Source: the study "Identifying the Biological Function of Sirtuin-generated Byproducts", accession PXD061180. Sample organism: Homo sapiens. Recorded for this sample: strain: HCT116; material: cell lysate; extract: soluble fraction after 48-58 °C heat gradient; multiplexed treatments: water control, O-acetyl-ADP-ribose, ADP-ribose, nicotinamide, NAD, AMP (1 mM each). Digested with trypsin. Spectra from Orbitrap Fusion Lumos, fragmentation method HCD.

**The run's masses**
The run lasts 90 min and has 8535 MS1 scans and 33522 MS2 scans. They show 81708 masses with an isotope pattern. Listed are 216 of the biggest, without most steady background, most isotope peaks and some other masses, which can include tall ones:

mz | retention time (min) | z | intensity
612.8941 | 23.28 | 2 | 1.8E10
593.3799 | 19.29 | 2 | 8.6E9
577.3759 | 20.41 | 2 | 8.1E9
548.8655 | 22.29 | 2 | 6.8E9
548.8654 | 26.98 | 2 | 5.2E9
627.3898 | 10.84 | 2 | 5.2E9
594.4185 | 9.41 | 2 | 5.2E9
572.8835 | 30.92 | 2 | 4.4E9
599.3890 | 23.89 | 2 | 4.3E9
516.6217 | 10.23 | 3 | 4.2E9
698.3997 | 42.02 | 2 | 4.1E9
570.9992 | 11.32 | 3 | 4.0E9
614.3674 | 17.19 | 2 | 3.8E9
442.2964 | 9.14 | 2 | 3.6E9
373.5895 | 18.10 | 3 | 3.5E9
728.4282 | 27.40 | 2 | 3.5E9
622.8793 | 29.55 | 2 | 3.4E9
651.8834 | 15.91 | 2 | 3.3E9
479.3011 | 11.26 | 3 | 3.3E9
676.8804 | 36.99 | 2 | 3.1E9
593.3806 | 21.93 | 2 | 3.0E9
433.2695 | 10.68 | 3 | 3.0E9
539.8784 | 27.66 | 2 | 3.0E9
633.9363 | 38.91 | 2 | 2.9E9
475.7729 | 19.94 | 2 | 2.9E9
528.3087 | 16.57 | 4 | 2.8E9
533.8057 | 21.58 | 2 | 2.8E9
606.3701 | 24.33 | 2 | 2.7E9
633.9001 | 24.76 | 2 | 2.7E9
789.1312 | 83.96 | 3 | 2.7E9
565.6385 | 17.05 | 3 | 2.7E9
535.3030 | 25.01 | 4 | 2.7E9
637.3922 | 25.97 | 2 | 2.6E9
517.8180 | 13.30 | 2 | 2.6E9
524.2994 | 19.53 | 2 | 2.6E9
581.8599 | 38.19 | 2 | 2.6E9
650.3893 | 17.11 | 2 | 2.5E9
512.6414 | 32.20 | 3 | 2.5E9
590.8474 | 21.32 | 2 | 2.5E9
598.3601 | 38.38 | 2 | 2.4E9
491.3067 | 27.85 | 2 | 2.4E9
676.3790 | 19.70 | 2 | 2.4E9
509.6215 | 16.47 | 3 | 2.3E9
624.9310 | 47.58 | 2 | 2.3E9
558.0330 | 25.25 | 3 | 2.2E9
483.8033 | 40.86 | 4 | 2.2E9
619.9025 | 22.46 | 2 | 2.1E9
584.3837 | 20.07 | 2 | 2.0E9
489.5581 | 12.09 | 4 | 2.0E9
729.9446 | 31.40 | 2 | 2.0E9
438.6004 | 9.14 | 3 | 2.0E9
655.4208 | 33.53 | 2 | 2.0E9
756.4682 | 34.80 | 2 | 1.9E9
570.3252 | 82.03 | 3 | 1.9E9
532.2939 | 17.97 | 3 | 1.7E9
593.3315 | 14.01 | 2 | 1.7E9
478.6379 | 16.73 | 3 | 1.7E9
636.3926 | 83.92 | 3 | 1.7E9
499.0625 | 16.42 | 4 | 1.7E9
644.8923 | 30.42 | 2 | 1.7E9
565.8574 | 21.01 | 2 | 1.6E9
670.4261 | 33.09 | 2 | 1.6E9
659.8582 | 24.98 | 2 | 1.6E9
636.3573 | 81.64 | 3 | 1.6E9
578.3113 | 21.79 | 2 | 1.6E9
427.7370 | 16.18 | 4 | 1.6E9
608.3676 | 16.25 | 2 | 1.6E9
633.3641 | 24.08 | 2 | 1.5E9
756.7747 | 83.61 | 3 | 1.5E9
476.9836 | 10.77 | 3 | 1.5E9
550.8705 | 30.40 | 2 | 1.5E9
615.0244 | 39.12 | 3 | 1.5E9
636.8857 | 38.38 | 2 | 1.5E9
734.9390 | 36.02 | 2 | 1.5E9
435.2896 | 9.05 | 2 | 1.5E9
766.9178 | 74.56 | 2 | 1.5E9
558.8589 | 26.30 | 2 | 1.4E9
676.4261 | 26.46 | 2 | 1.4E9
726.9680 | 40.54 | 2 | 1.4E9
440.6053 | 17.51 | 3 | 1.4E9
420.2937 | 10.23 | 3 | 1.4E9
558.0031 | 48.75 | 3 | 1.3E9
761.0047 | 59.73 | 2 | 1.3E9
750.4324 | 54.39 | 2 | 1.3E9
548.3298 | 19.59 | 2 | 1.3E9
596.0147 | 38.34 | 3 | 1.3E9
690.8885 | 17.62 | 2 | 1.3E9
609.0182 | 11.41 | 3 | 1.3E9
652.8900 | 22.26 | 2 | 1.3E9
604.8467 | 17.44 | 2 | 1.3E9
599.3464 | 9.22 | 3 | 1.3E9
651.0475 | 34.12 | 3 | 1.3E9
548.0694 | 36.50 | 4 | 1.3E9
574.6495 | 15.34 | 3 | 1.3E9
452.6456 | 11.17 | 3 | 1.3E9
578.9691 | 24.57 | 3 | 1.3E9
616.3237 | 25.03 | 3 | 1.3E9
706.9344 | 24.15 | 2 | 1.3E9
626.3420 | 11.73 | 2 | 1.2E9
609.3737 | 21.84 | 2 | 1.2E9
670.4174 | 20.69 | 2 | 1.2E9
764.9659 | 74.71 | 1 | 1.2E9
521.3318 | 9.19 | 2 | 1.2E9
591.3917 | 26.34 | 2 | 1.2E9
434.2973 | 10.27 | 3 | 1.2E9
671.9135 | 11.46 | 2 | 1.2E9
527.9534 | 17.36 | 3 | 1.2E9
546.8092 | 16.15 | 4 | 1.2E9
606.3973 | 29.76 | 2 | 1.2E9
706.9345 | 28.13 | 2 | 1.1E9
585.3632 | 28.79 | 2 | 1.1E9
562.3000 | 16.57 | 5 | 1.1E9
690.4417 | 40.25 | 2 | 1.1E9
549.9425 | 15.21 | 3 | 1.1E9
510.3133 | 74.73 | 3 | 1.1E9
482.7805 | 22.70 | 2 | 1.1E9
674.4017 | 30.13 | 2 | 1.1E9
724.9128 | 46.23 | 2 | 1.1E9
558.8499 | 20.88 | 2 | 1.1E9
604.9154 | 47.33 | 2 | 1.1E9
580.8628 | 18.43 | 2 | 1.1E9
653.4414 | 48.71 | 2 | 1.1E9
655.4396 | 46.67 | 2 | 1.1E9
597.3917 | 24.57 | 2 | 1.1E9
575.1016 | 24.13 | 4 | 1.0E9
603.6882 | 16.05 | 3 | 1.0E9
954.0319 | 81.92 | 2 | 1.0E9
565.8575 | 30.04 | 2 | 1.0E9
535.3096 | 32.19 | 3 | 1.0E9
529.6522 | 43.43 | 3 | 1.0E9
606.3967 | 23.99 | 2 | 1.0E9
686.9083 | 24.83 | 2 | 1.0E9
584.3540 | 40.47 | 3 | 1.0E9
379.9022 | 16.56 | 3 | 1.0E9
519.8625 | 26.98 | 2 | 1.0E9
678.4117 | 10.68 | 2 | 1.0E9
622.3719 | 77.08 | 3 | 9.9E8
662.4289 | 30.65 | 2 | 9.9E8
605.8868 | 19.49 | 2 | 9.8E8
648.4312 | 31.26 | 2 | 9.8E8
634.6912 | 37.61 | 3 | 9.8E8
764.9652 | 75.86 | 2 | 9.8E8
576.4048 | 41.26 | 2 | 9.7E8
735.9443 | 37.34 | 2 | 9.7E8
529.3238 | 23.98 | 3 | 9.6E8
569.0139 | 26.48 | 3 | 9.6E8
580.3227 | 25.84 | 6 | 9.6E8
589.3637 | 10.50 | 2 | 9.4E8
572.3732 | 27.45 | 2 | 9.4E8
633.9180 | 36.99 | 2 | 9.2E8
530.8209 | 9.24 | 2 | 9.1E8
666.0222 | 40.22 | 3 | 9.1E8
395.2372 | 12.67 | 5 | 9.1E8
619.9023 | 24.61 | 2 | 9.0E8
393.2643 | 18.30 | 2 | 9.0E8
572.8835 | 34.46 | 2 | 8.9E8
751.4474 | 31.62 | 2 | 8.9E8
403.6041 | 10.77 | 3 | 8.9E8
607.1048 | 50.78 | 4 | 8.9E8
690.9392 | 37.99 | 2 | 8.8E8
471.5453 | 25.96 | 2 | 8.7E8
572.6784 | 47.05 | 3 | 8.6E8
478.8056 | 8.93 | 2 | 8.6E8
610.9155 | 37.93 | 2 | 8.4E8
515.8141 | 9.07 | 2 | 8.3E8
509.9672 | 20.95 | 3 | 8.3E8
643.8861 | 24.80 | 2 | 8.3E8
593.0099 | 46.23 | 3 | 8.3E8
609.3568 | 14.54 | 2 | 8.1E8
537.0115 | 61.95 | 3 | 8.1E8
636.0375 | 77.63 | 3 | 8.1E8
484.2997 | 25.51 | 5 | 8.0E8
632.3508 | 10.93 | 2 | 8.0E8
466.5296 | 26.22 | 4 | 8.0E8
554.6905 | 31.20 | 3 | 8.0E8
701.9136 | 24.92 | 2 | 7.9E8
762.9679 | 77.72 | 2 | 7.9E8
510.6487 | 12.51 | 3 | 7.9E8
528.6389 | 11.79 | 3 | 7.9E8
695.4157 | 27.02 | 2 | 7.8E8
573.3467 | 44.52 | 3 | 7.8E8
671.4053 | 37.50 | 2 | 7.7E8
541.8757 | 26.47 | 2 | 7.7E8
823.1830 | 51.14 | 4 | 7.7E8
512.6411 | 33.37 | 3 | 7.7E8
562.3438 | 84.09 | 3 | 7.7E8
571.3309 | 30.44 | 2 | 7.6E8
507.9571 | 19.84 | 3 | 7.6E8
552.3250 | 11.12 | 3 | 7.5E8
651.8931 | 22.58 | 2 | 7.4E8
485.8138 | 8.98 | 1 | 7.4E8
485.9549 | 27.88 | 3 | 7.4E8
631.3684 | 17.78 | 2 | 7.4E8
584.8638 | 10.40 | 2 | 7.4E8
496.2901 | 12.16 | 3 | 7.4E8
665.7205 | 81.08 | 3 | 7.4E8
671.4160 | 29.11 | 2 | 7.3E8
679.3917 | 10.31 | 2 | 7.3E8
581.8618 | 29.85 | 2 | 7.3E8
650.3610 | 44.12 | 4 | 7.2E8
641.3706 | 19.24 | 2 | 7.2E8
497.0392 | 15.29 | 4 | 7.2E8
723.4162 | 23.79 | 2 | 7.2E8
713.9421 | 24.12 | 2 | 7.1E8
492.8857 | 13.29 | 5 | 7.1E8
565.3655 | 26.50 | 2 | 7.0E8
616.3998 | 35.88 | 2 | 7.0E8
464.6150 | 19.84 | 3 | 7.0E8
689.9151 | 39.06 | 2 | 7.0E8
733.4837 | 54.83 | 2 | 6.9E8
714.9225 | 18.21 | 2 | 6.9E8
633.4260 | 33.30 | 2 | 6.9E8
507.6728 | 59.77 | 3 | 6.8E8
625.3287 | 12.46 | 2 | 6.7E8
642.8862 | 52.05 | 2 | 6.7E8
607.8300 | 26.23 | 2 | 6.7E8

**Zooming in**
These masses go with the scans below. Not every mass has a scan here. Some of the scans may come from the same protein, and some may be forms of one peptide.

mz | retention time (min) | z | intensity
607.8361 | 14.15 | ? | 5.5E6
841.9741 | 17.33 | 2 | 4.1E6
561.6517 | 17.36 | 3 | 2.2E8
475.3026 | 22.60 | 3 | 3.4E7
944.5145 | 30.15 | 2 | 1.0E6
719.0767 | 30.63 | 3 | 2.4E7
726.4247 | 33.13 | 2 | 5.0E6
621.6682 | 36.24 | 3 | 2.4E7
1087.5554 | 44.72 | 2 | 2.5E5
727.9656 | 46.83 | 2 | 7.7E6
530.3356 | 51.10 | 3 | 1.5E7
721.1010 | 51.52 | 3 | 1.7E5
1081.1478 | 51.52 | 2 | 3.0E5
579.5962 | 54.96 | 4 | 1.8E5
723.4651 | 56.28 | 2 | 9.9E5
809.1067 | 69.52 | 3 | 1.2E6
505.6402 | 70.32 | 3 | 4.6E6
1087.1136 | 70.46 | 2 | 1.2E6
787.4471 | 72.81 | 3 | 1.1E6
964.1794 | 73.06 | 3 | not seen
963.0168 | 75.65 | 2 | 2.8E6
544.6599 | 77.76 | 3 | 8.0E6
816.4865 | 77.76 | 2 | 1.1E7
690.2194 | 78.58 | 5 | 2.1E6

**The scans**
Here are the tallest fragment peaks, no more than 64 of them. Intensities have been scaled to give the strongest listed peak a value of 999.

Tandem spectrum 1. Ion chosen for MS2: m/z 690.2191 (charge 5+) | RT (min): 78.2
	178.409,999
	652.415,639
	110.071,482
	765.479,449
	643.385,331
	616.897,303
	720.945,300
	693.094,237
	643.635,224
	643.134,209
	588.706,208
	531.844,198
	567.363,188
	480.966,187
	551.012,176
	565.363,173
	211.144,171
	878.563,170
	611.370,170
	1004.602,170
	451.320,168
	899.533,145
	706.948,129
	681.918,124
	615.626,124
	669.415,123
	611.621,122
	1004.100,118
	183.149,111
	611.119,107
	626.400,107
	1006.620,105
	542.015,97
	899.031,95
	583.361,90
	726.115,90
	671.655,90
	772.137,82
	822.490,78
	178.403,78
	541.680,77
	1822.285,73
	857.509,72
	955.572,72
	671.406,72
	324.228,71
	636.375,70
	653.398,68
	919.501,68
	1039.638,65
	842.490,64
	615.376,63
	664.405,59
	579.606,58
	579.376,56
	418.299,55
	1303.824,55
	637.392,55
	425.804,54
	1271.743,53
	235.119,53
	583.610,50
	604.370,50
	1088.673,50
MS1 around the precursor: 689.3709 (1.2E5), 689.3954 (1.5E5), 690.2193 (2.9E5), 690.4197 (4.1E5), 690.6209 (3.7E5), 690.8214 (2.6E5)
Possible identities:
1. (tmtpro)-IK(tmtpro)PDAVAHPLILEAVHQQILSNK(tmtpro) - 0.99
Fragment ions: 110.071 is Imm-H, 183.149 is internal PL-28, 211.144 is internal PL, 235.119 is internal HP, 324.228 is internal PLI, 418.299 is b1, 425.804 is b2^2, 451.320 is y1, 480.966 is b8^3, 531.844 is b4^2, 551.012 is b10^3, 565.363 is y2, 567.363 is b5^2, 588.706 is b11^3, 616.897 is b6^2, 626.400 is b12^3, 636.375 is y8^2, 637.392 is y14^3, 652.415 is b7^2, 669.415 is b13^3, 693.094 is b14^3, 720.945 is b8^2, 726.115 is b15^3, 765.479 is y4, 842.490 is y12^2, 878.563 is y5, 899.031 is y13^2, 899.533 is y13^2 isotope, 955.572 is y14^2, 1004.100 is y15^2, 1004.602 is y15^2 isotope, 1006.620 is y6, 1088.673 is b15^2, 1271.743 is y8, 1303.824 is b7

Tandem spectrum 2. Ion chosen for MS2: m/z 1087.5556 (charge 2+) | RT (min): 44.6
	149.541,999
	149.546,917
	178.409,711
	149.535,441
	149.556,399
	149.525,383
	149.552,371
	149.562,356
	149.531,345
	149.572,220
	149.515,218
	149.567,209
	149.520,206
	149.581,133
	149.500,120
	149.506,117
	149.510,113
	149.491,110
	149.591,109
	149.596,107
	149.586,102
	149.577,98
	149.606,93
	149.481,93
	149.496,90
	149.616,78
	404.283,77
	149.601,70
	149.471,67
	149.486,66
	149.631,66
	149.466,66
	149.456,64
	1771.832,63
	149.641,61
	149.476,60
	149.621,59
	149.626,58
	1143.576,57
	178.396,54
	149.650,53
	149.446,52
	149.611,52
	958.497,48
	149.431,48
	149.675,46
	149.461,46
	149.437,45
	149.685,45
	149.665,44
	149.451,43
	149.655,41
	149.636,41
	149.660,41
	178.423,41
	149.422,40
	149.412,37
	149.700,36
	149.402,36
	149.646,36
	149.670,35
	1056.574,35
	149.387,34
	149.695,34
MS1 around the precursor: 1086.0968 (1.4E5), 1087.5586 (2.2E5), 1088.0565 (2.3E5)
Possible identities:
1. (tmtpro)-VYTFTDNAPSPSIGSASR - 0.50
Fragment ions: 404.283 is b1, 958.497 is y10, 1143.576 is y12

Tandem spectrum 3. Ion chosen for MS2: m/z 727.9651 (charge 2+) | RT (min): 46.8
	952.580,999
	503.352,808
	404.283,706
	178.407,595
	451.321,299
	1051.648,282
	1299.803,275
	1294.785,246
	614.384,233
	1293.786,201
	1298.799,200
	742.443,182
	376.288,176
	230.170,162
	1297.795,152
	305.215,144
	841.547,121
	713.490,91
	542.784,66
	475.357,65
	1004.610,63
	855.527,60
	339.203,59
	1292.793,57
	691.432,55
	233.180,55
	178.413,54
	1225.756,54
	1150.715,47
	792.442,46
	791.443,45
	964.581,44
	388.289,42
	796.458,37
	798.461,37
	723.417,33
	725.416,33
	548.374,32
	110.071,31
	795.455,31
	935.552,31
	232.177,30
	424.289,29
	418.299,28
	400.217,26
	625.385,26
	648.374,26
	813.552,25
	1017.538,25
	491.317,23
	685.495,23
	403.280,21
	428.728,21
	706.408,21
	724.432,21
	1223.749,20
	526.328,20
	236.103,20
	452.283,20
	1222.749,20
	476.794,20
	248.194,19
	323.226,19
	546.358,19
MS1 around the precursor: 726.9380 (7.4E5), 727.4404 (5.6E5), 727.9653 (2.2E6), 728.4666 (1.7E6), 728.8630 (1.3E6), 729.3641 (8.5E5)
Possible identities:
1. (tmtpro)-VVPLQYK(tmtpro) - 0.99
Fragment ions: 305.215 is whole tag, 339.203 is internal PLQ, 376.288 is a1, 404.283 is b1, 451.321 is y1, 475.357 is a2, 476.794 is y5^2, 503.352 is b2, 526.328 is y6^2, 614.384 is y2, 685.495 is a4, 713.490 is b4, 724.432 is y3-18, 725.416 is y3-17, 742.443 is y3, 813.552 is a5, 841.547 is b5, 855.527 is y4, 935.552 is y5-17, 952.580 is y5, 1004.610 is b6, 1051.648 is y6

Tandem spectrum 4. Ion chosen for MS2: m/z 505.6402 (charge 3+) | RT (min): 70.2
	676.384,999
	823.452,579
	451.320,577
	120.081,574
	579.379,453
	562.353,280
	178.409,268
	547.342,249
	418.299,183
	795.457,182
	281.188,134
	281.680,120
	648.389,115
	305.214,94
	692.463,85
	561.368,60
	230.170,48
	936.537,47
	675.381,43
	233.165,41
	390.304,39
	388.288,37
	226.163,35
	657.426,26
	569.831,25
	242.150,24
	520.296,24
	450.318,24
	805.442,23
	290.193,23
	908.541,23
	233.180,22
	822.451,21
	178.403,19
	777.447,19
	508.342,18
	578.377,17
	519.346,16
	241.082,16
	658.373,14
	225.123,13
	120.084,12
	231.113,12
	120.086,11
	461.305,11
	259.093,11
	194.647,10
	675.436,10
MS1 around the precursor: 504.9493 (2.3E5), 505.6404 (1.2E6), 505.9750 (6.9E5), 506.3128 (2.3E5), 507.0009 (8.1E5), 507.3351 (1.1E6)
Possible identities:
1. (tmtpro)-LEEFLQK(tmtpro) - 0.70
2. (tmtpro)-IEEFIQK(tmtpro) - 0.15
Fragment ions, assuming the first: 120.081 is Imm-F, 226.163 is y1^2, 241.082 is internal EE-18, 242.150 is internal LQ, 259.093 is internal EE, 281.680 is y2-17^2, 290.193 is y2^2, 305.214 is whole tag, 390.304 is a1, 418.299 is b1, 451.320 is y1, 519.346 is a2, 547.342 is b2, 561.368 is y2-18, 562.353 is y2-17, 579.379 is y2, 648.389 is a3, 658.373 is b3-18, 675.436 is y3-17, 676.384 is b3, 692.463 is y3, 795.457 is a4, 805.442 is b4-18, 823.452 is b4, 908.541 is a5, 936.537 is b5

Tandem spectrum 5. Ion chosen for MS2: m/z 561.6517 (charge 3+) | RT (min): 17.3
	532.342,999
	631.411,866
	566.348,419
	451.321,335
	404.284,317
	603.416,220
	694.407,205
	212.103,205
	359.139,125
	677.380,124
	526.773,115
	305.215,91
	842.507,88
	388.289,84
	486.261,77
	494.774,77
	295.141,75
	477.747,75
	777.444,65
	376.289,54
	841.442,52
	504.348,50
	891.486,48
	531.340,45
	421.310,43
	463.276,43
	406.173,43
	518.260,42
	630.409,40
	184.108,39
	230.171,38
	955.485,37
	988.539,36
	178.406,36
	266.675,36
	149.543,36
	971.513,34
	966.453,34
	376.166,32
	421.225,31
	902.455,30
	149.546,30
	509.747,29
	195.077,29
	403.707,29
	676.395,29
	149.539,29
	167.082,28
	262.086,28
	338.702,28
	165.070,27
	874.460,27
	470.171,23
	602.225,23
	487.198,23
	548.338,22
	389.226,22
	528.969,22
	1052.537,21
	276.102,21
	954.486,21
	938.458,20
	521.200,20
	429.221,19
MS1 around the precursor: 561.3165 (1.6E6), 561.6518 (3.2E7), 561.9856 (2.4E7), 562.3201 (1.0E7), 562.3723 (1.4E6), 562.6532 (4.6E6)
Possible identities:
1. (tmtpro)-VQVPNM(ox)QDK(tmtpro) - 0.99
Fragment ions: 184.108 is internal PN-28, 212.103 is internal PN, 262.086 is internal NM(ox), 276.102 is internal M(ox)Q, 305.215 is whole tag, 338.702 is y3-18^2, 359.139 is internal PNM(ox), 376.289 is a1, 389.226 is y4-64^2, 404.284 is b1, 421.225 is y4^2, 451.321 is y1, 487.198 is internal PNM(ox)Q, 494.774 is y6-64^2, 504.348 is a2, 518.260 is y6-17^2, 526.773 is y6^2, 532.342 is b2, 548.338 is y2-18, 566.348 is y2, 602.225 is internal PNM(ox)QD, 603.416 is a3, 631.411 is b3, 676.395 is y3-18, 677.380 is y3-17, 694.407 is y3, 777.444 is y4-64, 841.442 is y4, 842.507 is b5, 891.486 is y5-64, 938.458 is y5-17, 955.485 is y5, 988.539 is y6-64, 1052.537 is y6

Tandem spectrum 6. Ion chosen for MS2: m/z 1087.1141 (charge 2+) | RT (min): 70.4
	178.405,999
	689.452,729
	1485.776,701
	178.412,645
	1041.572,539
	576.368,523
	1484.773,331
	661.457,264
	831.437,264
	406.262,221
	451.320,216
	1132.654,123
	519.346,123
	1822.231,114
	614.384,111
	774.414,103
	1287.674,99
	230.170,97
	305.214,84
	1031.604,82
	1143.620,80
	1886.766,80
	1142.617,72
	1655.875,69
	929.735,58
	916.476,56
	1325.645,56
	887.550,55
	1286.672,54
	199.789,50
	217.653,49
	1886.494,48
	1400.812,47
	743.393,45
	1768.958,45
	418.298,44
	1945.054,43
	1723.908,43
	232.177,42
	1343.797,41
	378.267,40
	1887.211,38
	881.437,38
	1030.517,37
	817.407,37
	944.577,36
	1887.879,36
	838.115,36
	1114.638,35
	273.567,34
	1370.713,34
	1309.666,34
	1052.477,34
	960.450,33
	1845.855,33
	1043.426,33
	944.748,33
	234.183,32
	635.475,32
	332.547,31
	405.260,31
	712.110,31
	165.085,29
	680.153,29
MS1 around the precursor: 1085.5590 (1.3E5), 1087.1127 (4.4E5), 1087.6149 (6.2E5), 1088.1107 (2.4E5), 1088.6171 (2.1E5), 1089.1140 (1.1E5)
Possible identities:
1. (tmtpro)-TLGLPTGSTPLGC(cam)YK(tmtpro) - 0.99
Fragment ions: 305.214 is whole tag, 378.267 is a1, 406.262 is b1, 451.320 is y1, 519.346 is b2, 576.368 is b3, 614.384 is y2, 661.457 is a4, 689.452 is b4, 774.414 is y3, 831.437 is y4, 887.550 is b6, 944.577 is b7, 1031.604 is b8, 1041.572 is y6, 1114.638 is b9-18, 1132.654 is b9, 1142.617 is y7, 1143.620 is y7 isotope, 1286.672 is y9, 1484.773 is y11

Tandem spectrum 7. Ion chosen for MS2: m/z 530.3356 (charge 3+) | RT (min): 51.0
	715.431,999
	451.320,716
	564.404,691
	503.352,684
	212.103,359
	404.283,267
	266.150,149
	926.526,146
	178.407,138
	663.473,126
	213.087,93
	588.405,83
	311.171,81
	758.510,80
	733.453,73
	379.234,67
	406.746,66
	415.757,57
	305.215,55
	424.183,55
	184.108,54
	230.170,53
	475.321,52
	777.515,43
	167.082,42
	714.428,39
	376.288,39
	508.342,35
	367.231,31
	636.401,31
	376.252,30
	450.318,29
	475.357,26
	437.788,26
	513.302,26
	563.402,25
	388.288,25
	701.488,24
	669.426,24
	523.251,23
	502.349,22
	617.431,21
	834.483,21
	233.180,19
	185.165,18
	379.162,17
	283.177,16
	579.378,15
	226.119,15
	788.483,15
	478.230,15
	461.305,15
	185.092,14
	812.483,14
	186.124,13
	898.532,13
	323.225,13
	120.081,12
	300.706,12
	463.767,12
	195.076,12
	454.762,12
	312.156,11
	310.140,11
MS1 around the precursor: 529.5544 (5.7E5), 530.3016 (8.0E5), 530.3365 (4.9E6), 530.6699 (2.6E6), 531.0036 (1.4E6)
Possible identities:
1. (tmtpro)-VVPDPNVIK(tmtpro) - 0.99
Fragment ions: 184.108 is internal PN-28, 185.092 is internal PD-28, 212.103 is internal PN, 213.087 is internal PD, 305.215 is whole tag, 310.140 is internal PDP, 311.171 is internal PNV, 312.156 is internal VPD, 376.288 is a1, 404.283 is b1, 424.183 is internal PDPN, 437.788 is y5^2, 451.320 is y1, 475.357 is a2, 503.352 is b2, 523.251 is internal PDPNV, 564.404 is y2, 663.473 is y3, 715.431 is b4, 777.515 is y4, 812.483 is b5, 898.532 is a6, 926.526 is b6

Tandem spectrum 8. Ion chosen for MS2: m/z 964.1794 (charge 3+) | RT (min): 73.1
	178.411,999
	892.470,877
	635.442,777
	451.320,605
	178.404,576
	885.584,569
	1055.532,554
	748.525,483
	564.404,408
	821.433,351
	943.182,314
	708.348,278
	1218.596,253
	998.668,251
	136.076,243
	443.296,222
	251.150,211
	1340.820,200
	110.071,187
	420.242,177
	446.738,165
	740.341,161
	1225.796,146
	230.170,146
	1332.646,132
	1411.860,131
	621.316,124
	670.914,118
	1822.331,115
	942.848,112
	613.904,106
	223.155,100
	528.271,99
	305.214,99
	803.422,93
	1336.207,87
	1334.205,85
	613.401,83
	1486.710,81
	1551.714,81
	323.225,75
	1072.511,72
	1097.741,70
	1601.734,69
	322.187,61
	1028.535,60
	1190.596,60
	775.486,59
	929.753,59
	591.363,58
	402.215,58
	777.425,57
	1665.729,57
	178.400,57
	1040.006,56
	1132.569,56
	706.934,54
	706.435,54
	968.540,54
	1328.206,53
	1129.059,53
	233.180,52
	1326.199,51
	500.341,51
Possible identities:
1. (tmtpro)-DSNSLAYYNM(ox)AN(deam)GAVIHLALK(tmtpro) - 0.99
Fragment ions: 110.071 is Imm-H, 136.076 is Imm-Y, 223.155 is internal IH-28, 251.150 is internal IH, 305.214 is whole tag, 322.187 is internal HLA, 420.242 is b1, 443.296 is y5^2, 451.320 is y1, 564.404 is y2, 613.401 is y9^2, 613.904 is y9^2 isotope, 621.316 is b3, 635.442 is y3, 670.914 is y10^2, 706.435 is y11^2, 706.934 is y11^2 isotope, 708.348 is b4, 748.525 is y4, 803.422 is b5-18, 821.433 is b5, 885.584 is y5, 892.470 is b6, 942.848 is p-64^3, 943.182 is p-64^3 isotope, 998.668 is y6, 1055.532 is b7, 1097.741 is y7, 1190.596 is a8, 1218.596 is b8, 1225.796 is y9, 1332.646 is b9, 1340.820 is y10, 1411.860 is y11, 1486.710 is b11-64, 1601.734 is b12-64, 1665.729 is b12

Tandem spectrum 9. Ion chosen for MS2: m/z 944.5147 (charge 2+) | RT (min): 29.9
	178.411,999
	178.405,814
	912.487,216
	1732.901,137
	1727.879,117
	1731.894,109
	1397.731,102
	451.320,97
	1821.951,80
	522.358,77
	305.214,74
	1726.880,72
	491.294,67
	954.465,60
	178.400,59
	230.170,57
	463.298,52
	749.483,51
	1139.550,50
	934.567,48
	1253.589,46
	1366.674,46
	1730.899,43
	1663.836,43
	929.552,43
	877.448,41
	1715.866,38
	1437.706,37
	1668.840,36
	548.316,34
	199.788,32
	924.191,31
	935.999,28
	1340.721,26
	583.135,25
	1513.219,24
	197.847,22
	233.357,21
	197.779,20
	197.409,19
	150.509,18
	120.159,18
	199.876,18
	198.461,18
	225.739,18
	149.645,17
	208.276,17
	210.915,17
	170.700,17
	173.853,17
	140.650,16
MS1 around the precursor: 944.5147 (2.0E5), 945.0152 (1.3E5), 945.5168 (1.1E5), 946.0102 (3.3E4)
Possible identities:
1. (tmtpro)-WGGGYEGQNLAK(tmtpro) - 0.99
Fragment ions: 305.214 is whole tag, 451.320 is y1, 463.298 is a1, 491.294 is b1, 522.358 is y2, 548.316 is b2, 749.483 is y4, 934.567 is y6, 935.999 is p-17^2, 954.465 is b6, 1139.550 is b8, 1253.589 is b9, 1340.721 is y10, 1366.674 is b10, 1397.731 is y11, 1437.706 is b11

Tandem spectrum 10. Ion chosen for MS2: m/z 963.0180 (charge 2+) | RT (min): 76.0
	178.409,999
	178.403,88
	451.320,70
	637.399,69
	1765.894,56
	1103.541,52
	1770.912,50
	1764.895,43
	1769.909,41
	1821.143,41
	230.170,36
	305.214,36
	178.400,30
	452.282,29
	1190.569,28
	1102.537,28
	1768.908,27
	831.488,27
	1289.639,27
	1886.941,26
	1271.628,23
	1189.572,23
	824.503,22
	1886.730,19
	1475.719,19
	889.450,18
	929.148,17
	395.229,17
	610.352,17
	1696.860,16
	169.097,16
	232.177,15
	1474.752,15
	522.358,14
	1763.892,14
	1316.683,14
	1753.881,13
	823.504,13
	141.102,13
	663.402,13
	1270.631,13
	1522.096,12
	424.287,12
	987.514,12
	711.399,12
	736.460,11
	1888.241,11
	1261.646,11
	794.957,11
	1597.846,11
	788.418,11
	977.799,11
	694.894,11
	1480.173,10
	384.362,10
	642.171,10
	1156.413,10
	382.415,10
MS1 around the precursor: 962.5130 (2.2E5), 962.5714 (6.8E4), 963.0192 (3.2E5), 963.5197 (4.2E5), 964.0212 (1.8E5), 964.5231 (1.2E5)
Possible identities:
1. (tmtpro)-FSATFEDSVWK(tmtpro) - 0.90
Fragment ions: 305.214 is whole tag, 424.287 is a1, 451.320 is y1, 452.282 is b1, 610.352 is b3, 637.399 is y2, 711.399 is b4, 736.460 is y3, 823.504 is y4, 987.514 is b6, 1102.537 is b7, 1189.572 is b8, 1190.569 is b8 isotope, 1270.631 is b9-18

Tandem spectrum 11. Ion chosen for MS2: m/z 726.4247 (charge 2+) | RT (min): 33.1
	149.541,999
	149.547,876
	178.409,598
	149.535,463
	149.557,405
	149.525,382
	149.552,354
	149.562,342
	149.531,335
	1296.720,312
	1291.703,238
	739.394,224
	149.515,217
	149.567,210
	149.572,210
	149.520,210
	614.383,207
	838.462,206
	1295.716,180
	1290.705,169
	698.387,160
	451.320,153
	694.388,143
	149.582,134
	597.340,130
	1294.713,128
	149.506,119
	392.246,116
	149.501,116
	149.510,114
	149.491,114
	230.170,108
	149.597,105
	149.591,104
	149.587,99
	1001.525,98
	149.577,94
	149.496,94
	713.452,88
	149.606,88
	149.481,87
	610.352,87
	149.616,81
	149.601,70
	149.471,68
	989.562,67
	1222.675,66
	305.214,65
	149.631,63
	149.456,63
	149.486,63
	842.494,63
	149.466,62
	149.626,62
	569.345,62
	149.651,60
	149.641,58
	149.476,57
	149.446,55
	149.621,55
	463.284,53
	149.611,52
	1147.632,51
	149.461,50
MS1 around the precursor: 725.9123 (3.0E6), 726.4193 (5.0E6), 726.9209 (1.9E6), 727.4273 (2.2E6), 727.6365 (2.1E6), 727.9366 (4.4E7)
Possible identities:
1. (tmtpro)-SAFEVYK(tmtpro) - 0.90
Fragment ions: 305.214 is whole tag, 392.246 is b1, 451.320 is y1, 463.284 is b2, 610.352 is b3, 614.383 is y2, 713.452 is y3, 739.394 is b4, 838.462 is b5, 842.494 is y4, 989.562 is y5, 1001.525 is b6

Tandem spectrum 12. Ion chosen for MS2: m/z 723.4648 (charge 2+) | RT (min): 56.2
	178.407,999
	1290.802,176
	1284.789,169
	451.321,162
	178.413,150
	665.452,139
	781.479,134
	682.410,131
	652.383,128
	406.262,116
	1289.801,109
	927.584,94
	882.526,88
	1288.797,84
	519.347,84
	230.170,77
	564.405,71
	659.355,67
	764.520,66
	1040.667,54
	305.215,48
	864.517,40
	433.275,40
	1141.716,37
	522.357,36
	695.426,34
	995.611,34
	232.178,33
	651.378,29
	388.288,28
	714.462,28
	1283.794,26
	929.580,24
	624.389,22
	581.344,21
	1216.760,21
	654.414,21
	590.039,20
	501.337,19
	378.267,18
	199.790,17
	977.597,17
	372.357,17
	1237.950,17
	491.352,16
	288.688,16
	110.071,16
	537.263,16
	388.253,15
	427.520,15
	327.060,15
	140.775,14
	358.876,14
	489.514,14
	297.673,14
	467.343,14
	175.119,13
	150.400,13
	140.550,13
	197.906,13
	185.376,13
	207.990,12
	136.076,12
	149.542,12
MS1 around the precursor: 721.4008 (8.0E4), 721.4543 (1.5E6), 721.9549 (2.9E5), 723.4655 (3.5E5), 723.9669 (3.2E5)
Possible identities:
1. (tmtpro)-TIYVTLK(tmtpro) - 0.99
Fragment ions: 136.076 is Imm-Y, 305.215 is whole tag, 378.267 is a1, 406.262 is b1, 451.321 is y1, 491.352 is a2, 501.337 is b2-18, 519.347 is b2, 564.405 is y2, 654.414 is a3, 665.452 is y3, 682.410 is b3, 714.462 is p-18^2, 764.520 is y4, 781.479 is b4, 864.517 is b5-18, 882.526 is b5, 927.584 is y5, 977.597 is b6-18, 995.611 is b6, 1040.667 is y6

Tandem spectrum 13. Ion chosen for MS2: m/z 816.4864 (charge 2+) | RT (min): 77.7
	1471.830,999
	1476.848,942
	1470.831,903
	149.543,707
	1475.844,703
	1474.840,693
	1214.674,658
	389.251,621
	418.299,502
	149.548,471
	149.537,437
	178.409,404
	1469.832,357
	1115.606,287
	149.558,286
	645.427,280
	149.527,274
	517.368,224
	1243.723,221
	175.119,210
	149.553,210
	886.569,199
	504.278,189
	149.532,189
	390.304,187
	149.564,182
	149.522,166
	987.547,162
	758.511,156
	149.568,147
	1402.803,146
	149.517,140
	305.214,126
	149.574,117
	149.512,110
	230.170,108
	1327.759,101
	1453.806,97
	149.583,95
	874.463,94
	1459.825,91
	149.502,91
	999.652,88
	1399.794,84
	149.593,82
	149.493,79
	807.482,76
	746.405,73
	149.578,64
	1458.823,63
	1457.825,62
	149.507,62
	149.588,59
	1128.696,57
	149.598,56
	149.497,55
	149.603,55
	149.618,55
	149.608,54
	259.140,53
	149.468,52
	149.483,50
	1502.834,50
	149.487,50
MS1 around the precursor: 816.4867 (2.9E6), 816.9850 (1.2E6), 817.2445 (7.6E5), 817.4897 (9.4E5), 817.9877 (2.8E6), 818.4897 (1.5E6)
Possible identities:
1. (tmtpro)-IVQLQIEDLTR - 0.99
Fragment ions: 175.119 is y1, 259.140 is y2-17, 305.214 is whole tag, 389.251 is y3, 390.304 is a1, 418.299 is b1, 504.278 is y4, 517.368 is b2, 645.427 is b3, 746.405 is y6, 758.511 is b4, 807.482 is p-18^2, 874.463 is y7, 886.569 is b5, 987.547 is y8, 999.652 is b6, 1115.606 is y9, 1128.696 is b7, 1214.674 is y10, 1243.723 is b8

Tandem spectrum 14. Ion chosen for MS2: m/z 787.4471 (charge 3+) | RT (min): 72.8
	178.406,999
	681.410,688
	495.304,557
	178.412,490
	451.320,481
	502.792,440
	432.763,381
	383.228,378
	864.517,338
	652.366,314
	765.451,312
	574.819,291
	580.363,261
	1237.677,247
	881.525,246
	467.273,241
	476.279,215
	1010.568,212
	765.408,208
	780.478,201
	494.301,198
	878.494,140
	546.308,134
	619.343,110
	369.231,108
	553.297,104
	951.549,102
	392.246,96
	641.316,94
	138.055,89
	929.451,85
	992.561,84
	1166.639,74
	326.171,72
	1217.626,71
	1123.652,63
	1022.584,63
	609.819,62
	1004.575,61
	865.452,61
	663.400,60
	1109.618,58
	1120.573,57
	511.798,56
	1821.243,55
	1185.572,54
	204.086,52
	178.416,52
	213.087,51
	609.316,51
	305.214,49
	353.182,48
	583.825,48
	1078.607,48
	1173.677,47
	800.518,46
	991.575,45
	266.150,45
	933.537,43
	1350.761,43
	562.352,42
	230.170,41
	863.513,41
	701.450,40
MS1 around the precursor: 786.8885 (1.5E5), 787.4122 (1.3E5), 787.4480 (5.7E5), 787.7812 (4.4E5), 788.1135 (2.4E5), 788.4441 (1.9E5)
Possible identities:
1. (tmtpro)-TM(ox)VIVSASGAIETVTEK(tmtpro) - 0.99
Fragment ions: 305.214 is whole tag, 451.320 is y1, 553.297 is b2, 562.352 is y2-18, 580.363 is y2, 652.366 is b3, 663.400 is y3-18, 681.410 is y3, 701.450 is b4-64, 765.451 is b4, 780.478 is y4, 800.518 is b5-64, 863.513 is y5-18, 864.517 is b5, 881.525 is y5, 933.537 is b6-18, 951.549 is b6, 992.561 is y6-18, 1004.575 is b7-18, 1010.568 is y6, 1022.584 is b7, 1109.618 is b8, 1123.652 is y7, 1166.639 is b9, 1173.677 is b10-64, 1237.677 is b10, 1350.761 is b11

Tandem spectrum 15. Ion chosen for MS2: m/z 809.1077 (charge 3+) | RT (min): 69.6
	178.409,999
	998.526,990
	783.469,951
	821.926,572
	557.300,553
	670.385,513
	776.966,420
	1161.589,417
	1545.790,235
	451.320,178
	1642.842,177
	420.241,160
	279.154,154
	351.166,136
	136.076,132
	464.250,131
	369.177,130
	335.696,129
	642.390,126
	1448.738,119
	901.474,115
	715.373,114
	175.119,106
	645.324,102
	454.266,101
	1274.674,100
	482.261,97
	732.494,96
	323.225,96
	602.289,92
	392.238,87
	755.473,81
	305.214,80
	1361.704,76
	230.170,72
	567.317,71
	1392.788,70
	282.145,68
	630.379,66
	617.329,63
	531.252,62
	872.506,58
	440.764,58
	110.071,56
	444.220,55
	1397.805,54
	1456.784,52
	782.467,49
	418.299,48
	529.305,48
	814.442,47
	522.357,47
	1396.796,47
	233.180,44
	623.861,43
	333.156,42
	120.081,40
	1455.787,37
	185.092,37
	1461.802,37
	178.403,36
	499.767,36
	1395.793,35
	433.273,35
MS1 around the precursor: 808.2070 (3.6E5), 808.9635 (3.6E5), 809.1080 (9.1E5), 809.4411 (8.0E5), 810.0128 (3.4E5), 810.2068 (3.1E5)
Possible identities:
1. (tmtpro)-DHILPPSSIYPSVLASGPDR - 0.99
Fragment ions: 110.071 is Imm-H, 136.076 is Imm-Y, 175.119 is y1, 185.092 is internal PS, 279.154 is b2^2, 282.145 is internal PPS, 305.214 is whole tag, 335.696 is b3^2, 369.177 is internal PPSS, 392.238 is b4^2, 420.241 is b1, 440.764 is b5^2, 444.220 is y4, 482.261 is internal PPSSI, 499.767 is y10^2, 529.305 is a2, 531.252 is y5, 557.300 is b2, 567.317 is b8-18^2, 602.289 is y6, 623.861 is b9-18^2, 642.390 is a3, 645.324 is internal PPSSIY, 670.385 is b3, 715.373 is y7, 755.473 is a4, 783.469 is b4, 814.442 is y8, 821.926 is y16^2, 901.474 is y9, 998.526 is y10, 1161.589 is y11, 1274.674 is y12, 1361.704 is y13, 1448.738 is y14, 1545.790 is y15, 1642.842 is y16

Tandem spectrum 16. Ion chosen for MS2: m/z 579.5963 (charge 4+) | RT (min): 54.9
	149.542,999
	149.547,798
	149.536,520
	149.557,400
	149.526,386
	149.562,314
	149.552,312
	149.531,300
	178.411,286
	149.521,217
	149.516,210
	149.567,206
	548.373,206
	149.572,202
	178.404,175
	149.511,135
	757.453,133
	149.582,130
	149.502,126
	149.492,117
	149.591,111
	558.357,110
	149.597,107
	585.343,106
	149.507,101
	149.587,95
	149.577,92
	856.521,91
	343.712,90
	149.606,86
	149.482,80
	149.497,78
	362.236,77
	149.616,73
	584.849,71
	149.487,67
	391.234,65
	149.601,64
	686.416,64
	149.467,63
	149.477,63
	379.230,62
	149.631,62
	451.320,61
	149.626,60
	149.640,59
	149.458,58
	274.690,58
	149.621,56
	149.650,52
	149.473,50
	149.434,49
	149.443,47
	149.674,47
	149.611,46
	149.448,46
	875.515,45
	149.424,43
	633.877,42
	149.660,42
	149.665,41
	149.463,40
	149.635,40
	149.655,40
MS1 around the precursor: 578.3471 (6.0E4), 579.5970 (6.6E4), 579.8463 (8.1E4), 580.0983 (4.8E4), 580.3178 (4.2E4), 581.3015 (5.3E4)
Possible identities:
1. (tmtpro)-GPVQAVPPPPPVPTEPK(tmtpro) - 0.90
Fragment ions: 274.690 is y2^2, 362.236 is b1, 451.320 is y1, 548.373 is y2, 558.357 is b3, 584.849 is y8^2, 686.416 is b4, 757.453 is b5, 856.521 is b6, 875.515 is y5

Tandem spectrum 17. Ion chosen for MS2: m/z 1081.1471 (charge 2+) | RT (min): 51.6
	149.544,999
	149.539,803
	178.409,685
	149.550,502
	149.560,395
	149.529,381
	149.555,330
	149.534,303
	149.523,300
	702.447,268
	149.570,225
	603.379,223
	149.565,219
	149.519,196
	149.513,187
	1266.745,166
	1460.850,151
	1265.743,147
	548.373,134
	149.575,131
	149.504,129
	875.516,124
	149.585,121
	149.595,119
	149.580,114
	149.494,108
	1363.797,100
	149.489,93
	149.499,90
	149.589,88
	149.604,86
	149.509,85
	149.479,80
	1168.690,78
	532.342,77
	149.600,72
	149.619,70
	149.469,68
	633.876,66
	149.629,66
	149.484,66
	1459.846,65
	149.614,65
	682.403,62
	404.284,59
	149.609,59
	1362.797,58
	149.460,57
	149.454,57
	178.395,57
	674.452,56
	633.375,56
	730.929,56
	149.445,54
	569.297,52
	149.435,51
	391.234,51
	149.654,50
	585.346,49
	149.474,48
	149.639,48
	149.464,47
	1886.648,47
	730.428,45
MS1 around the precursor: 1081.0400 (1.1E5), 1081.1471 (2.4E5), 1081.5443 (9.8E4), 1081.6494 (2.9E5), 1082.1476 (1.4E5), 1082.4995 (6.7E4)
Against scan 16, the neutral mass is about 154.08 Da lighter. Shared peaks include that scan's y2 and y5. Moved by the same mass: that scan's b3 to 404.284 (b1 here), b4 to 532.342 (b2 here), b5 to 603.379 (b3 here), b6 to 702.447 (b4 here).
Possible identities:
1. (tmtpro)-VQAVPPPPPVPTEPK(tmtpro) - 0.90
Fragment ions: 404.284 is b1, 532.342 is b2, 548.373 is y2, 603.379 is b3, 633.375 is y9^2, 633.876 is y9^2 isotope, 674.452 is a4, 702.447 is b4, 730.428 is y11^2, 730.929 is y11^2 isotope, 875.516 is y5, 1168.690 is y8, 1265.743 is y9, 1266.745 is y9 isotope, 1362.797 is y10, 1459.846 is y11

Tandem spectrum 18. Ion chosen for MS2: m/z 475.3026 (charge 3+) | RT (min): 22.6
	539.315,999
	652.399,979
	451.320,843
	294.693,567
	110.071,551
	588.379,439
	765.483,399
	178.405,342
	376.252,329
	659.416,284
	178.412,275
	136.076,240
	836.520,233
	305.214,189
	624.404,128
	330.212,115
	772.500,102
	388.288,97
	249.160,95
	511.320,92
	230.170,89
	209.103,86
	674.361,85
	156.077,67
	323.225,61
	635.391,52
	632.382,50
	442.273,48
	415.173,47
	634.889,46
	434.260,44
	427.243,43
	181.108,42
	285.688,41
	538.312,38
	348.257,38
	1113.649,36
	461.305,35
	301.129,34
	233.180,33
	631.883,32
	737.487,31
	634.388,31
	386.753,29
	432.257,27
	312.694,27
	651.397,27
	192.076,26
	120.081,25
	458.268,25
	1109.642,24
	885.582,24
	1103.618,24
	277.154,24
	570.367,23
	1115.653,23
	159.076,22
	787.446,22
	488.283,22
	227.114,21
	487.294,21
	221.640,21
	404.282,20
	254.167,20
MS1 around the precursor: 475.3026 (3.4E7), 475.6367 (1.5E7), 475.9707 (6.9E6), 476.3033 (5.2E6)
Possible identities:
1. (tmtpro)-AYILAHK(tmtpro) - 0.99
Fragment ions: 110.071 is Imm-H, 136.076 is Imm-Y, 181.108 is internal AH-28, 209.103 is internal AH, 249.160 is internal YI-28, 277.154 is internal YI, 294.693 is y2^2, 305.214 is whole tag, 330.212 is y3^2, 348.257 is a1, 376.252 is b1, 386.753 is y4^2, 451.320 is y1, 487.294 is b6^2, 511.320 is a2, 539.315 is b2, 570.367 is y2-18, 588.379 is y2, 624.404 is a3, 634.388 is b3-18, 652.399 is b3, 659.416 is y3, 737.487 is a4, 765.483 is b4, 772.500 is y4, 836.520 is b5, 885.582 is y5

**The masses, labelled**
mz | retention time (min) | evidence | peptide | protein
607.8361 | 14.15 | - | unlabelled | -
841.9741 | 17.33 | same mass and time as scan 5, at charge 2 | (tmtpro)-VQVPNM(ox)QDK(tmtpro) | SF3A1
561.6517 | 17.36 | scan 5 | (tmtpro)-VQVPNM(ox)QDK(tmtpro) | SF3A1
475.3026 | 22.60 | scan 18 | (tmtpro)-AYILAHK(tmtpro) | NME6
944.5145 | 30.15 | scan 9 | (tmtpro)-WGGGYEGQNLAK(tmtpro) | DGKA
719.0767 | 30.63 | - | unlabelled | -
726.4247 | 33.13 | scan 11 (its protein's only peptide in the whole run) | (tmtpro)-SAFEVYK(tmtpro) | IBTK (rests on one peptide)
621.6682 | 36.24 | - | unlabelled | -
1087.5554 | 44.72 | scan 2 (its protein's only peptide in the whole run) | (tmtpro)-VYTFTDNAPSPSIGSASR (only a guess) | ZNF608, if the peptide is right (rests on one peptide)
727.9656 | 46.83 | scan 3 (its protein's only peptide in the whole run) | (tmtpro)-VVPLQYK(tmtpro) | GLB1L2 (rests on one peptide)
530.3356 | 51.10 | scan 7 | (tmtpro)-VVPDPNVIK(tmtpro) | DDX19A (or a close relative)
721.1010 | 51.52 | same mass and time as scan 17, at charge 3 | (tmtpro)-VQAVPPPPPVPTEPK(tmtpro) | SF3A1
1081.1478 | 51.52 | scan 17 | (tmtpro)-VQAVPPPPPVPTEPK(tmtpro) | SF3A1
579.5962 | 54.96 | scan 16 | (tmtpro)-GPVQAVPPPPPVPTEPK(tmtpro) | SF3A1
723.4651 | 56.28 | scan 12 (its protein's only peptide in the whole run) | (tmtpro)-TIYVTLK(tmtpro) | FAM111A (rests on one peptide)
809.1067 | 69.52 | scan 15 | (tmtpro)-DHILPPSSIYPSVLASGPDR | DGKA
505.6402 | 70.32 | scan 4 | (tmtpro)-LEEFLQK(tmtpro) (I or L uncertain) | N4BP1 (or a close relative)
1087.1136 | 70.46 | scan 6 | (tmtpro)-TLGLPTGSTPLGC(cam)YK(tmtpro) | GNPDA1 (or a close relative)
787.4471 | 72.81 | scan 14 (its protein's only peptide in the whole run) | (tmtpro)-TM(ox)VIVSASGAIETVTEK(tmtpro) | TTC33 (rests on one peptide)
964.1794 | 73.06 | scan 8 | (tmtpro)-DSNSLAYYNM(ox)AN(deam)GAVIHLALK(tmtpro) | SF3A1
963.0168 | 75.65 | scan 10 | (tmtpro)-FSATFEDSVWK(tmtpro) | DDX19A (or a close relative)
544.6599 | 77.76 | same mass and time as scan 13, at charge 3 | (tmtpro)-IVQLQIEDLTR | SF1
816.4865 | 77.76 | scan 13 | (tmtpro)-IVQLQIEDLTR | SF1
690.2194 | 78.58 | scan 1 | (tmtpro)-IK(tmtpro)PDAVAHPLILEAVHQQILSNK(tmtpro) | NME6

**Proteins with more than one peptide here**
- Scans 1 and 18: 2 peptides of Nucleoside diphosphate kinase 6 (NME6, O75414). These scans cover residues 18-40 and 83-89 of its 186 residues.
- Scans 5, 8, 16 and 17: 4 peptides of Splicing factor 3A subunit 1 (SF3A1, Q15459). These scans cover residues 4-20, 709-717 and 766-786 of its 793 residues.
- Scans 7 and 10: 2 peptides of ATP-dependent RNA helicase DDX19A (DDX19A, Q9NUU7). These scans cover residues 272-282 and 287-295 of its 478 residues. Each could also come from a close relative.
- Scans 9 and 15: 2 peptides of Diacylglycerol kinase alpha (DGKA, P23743). These scans cover residues 326-345 and 473-484 of its 735 residues.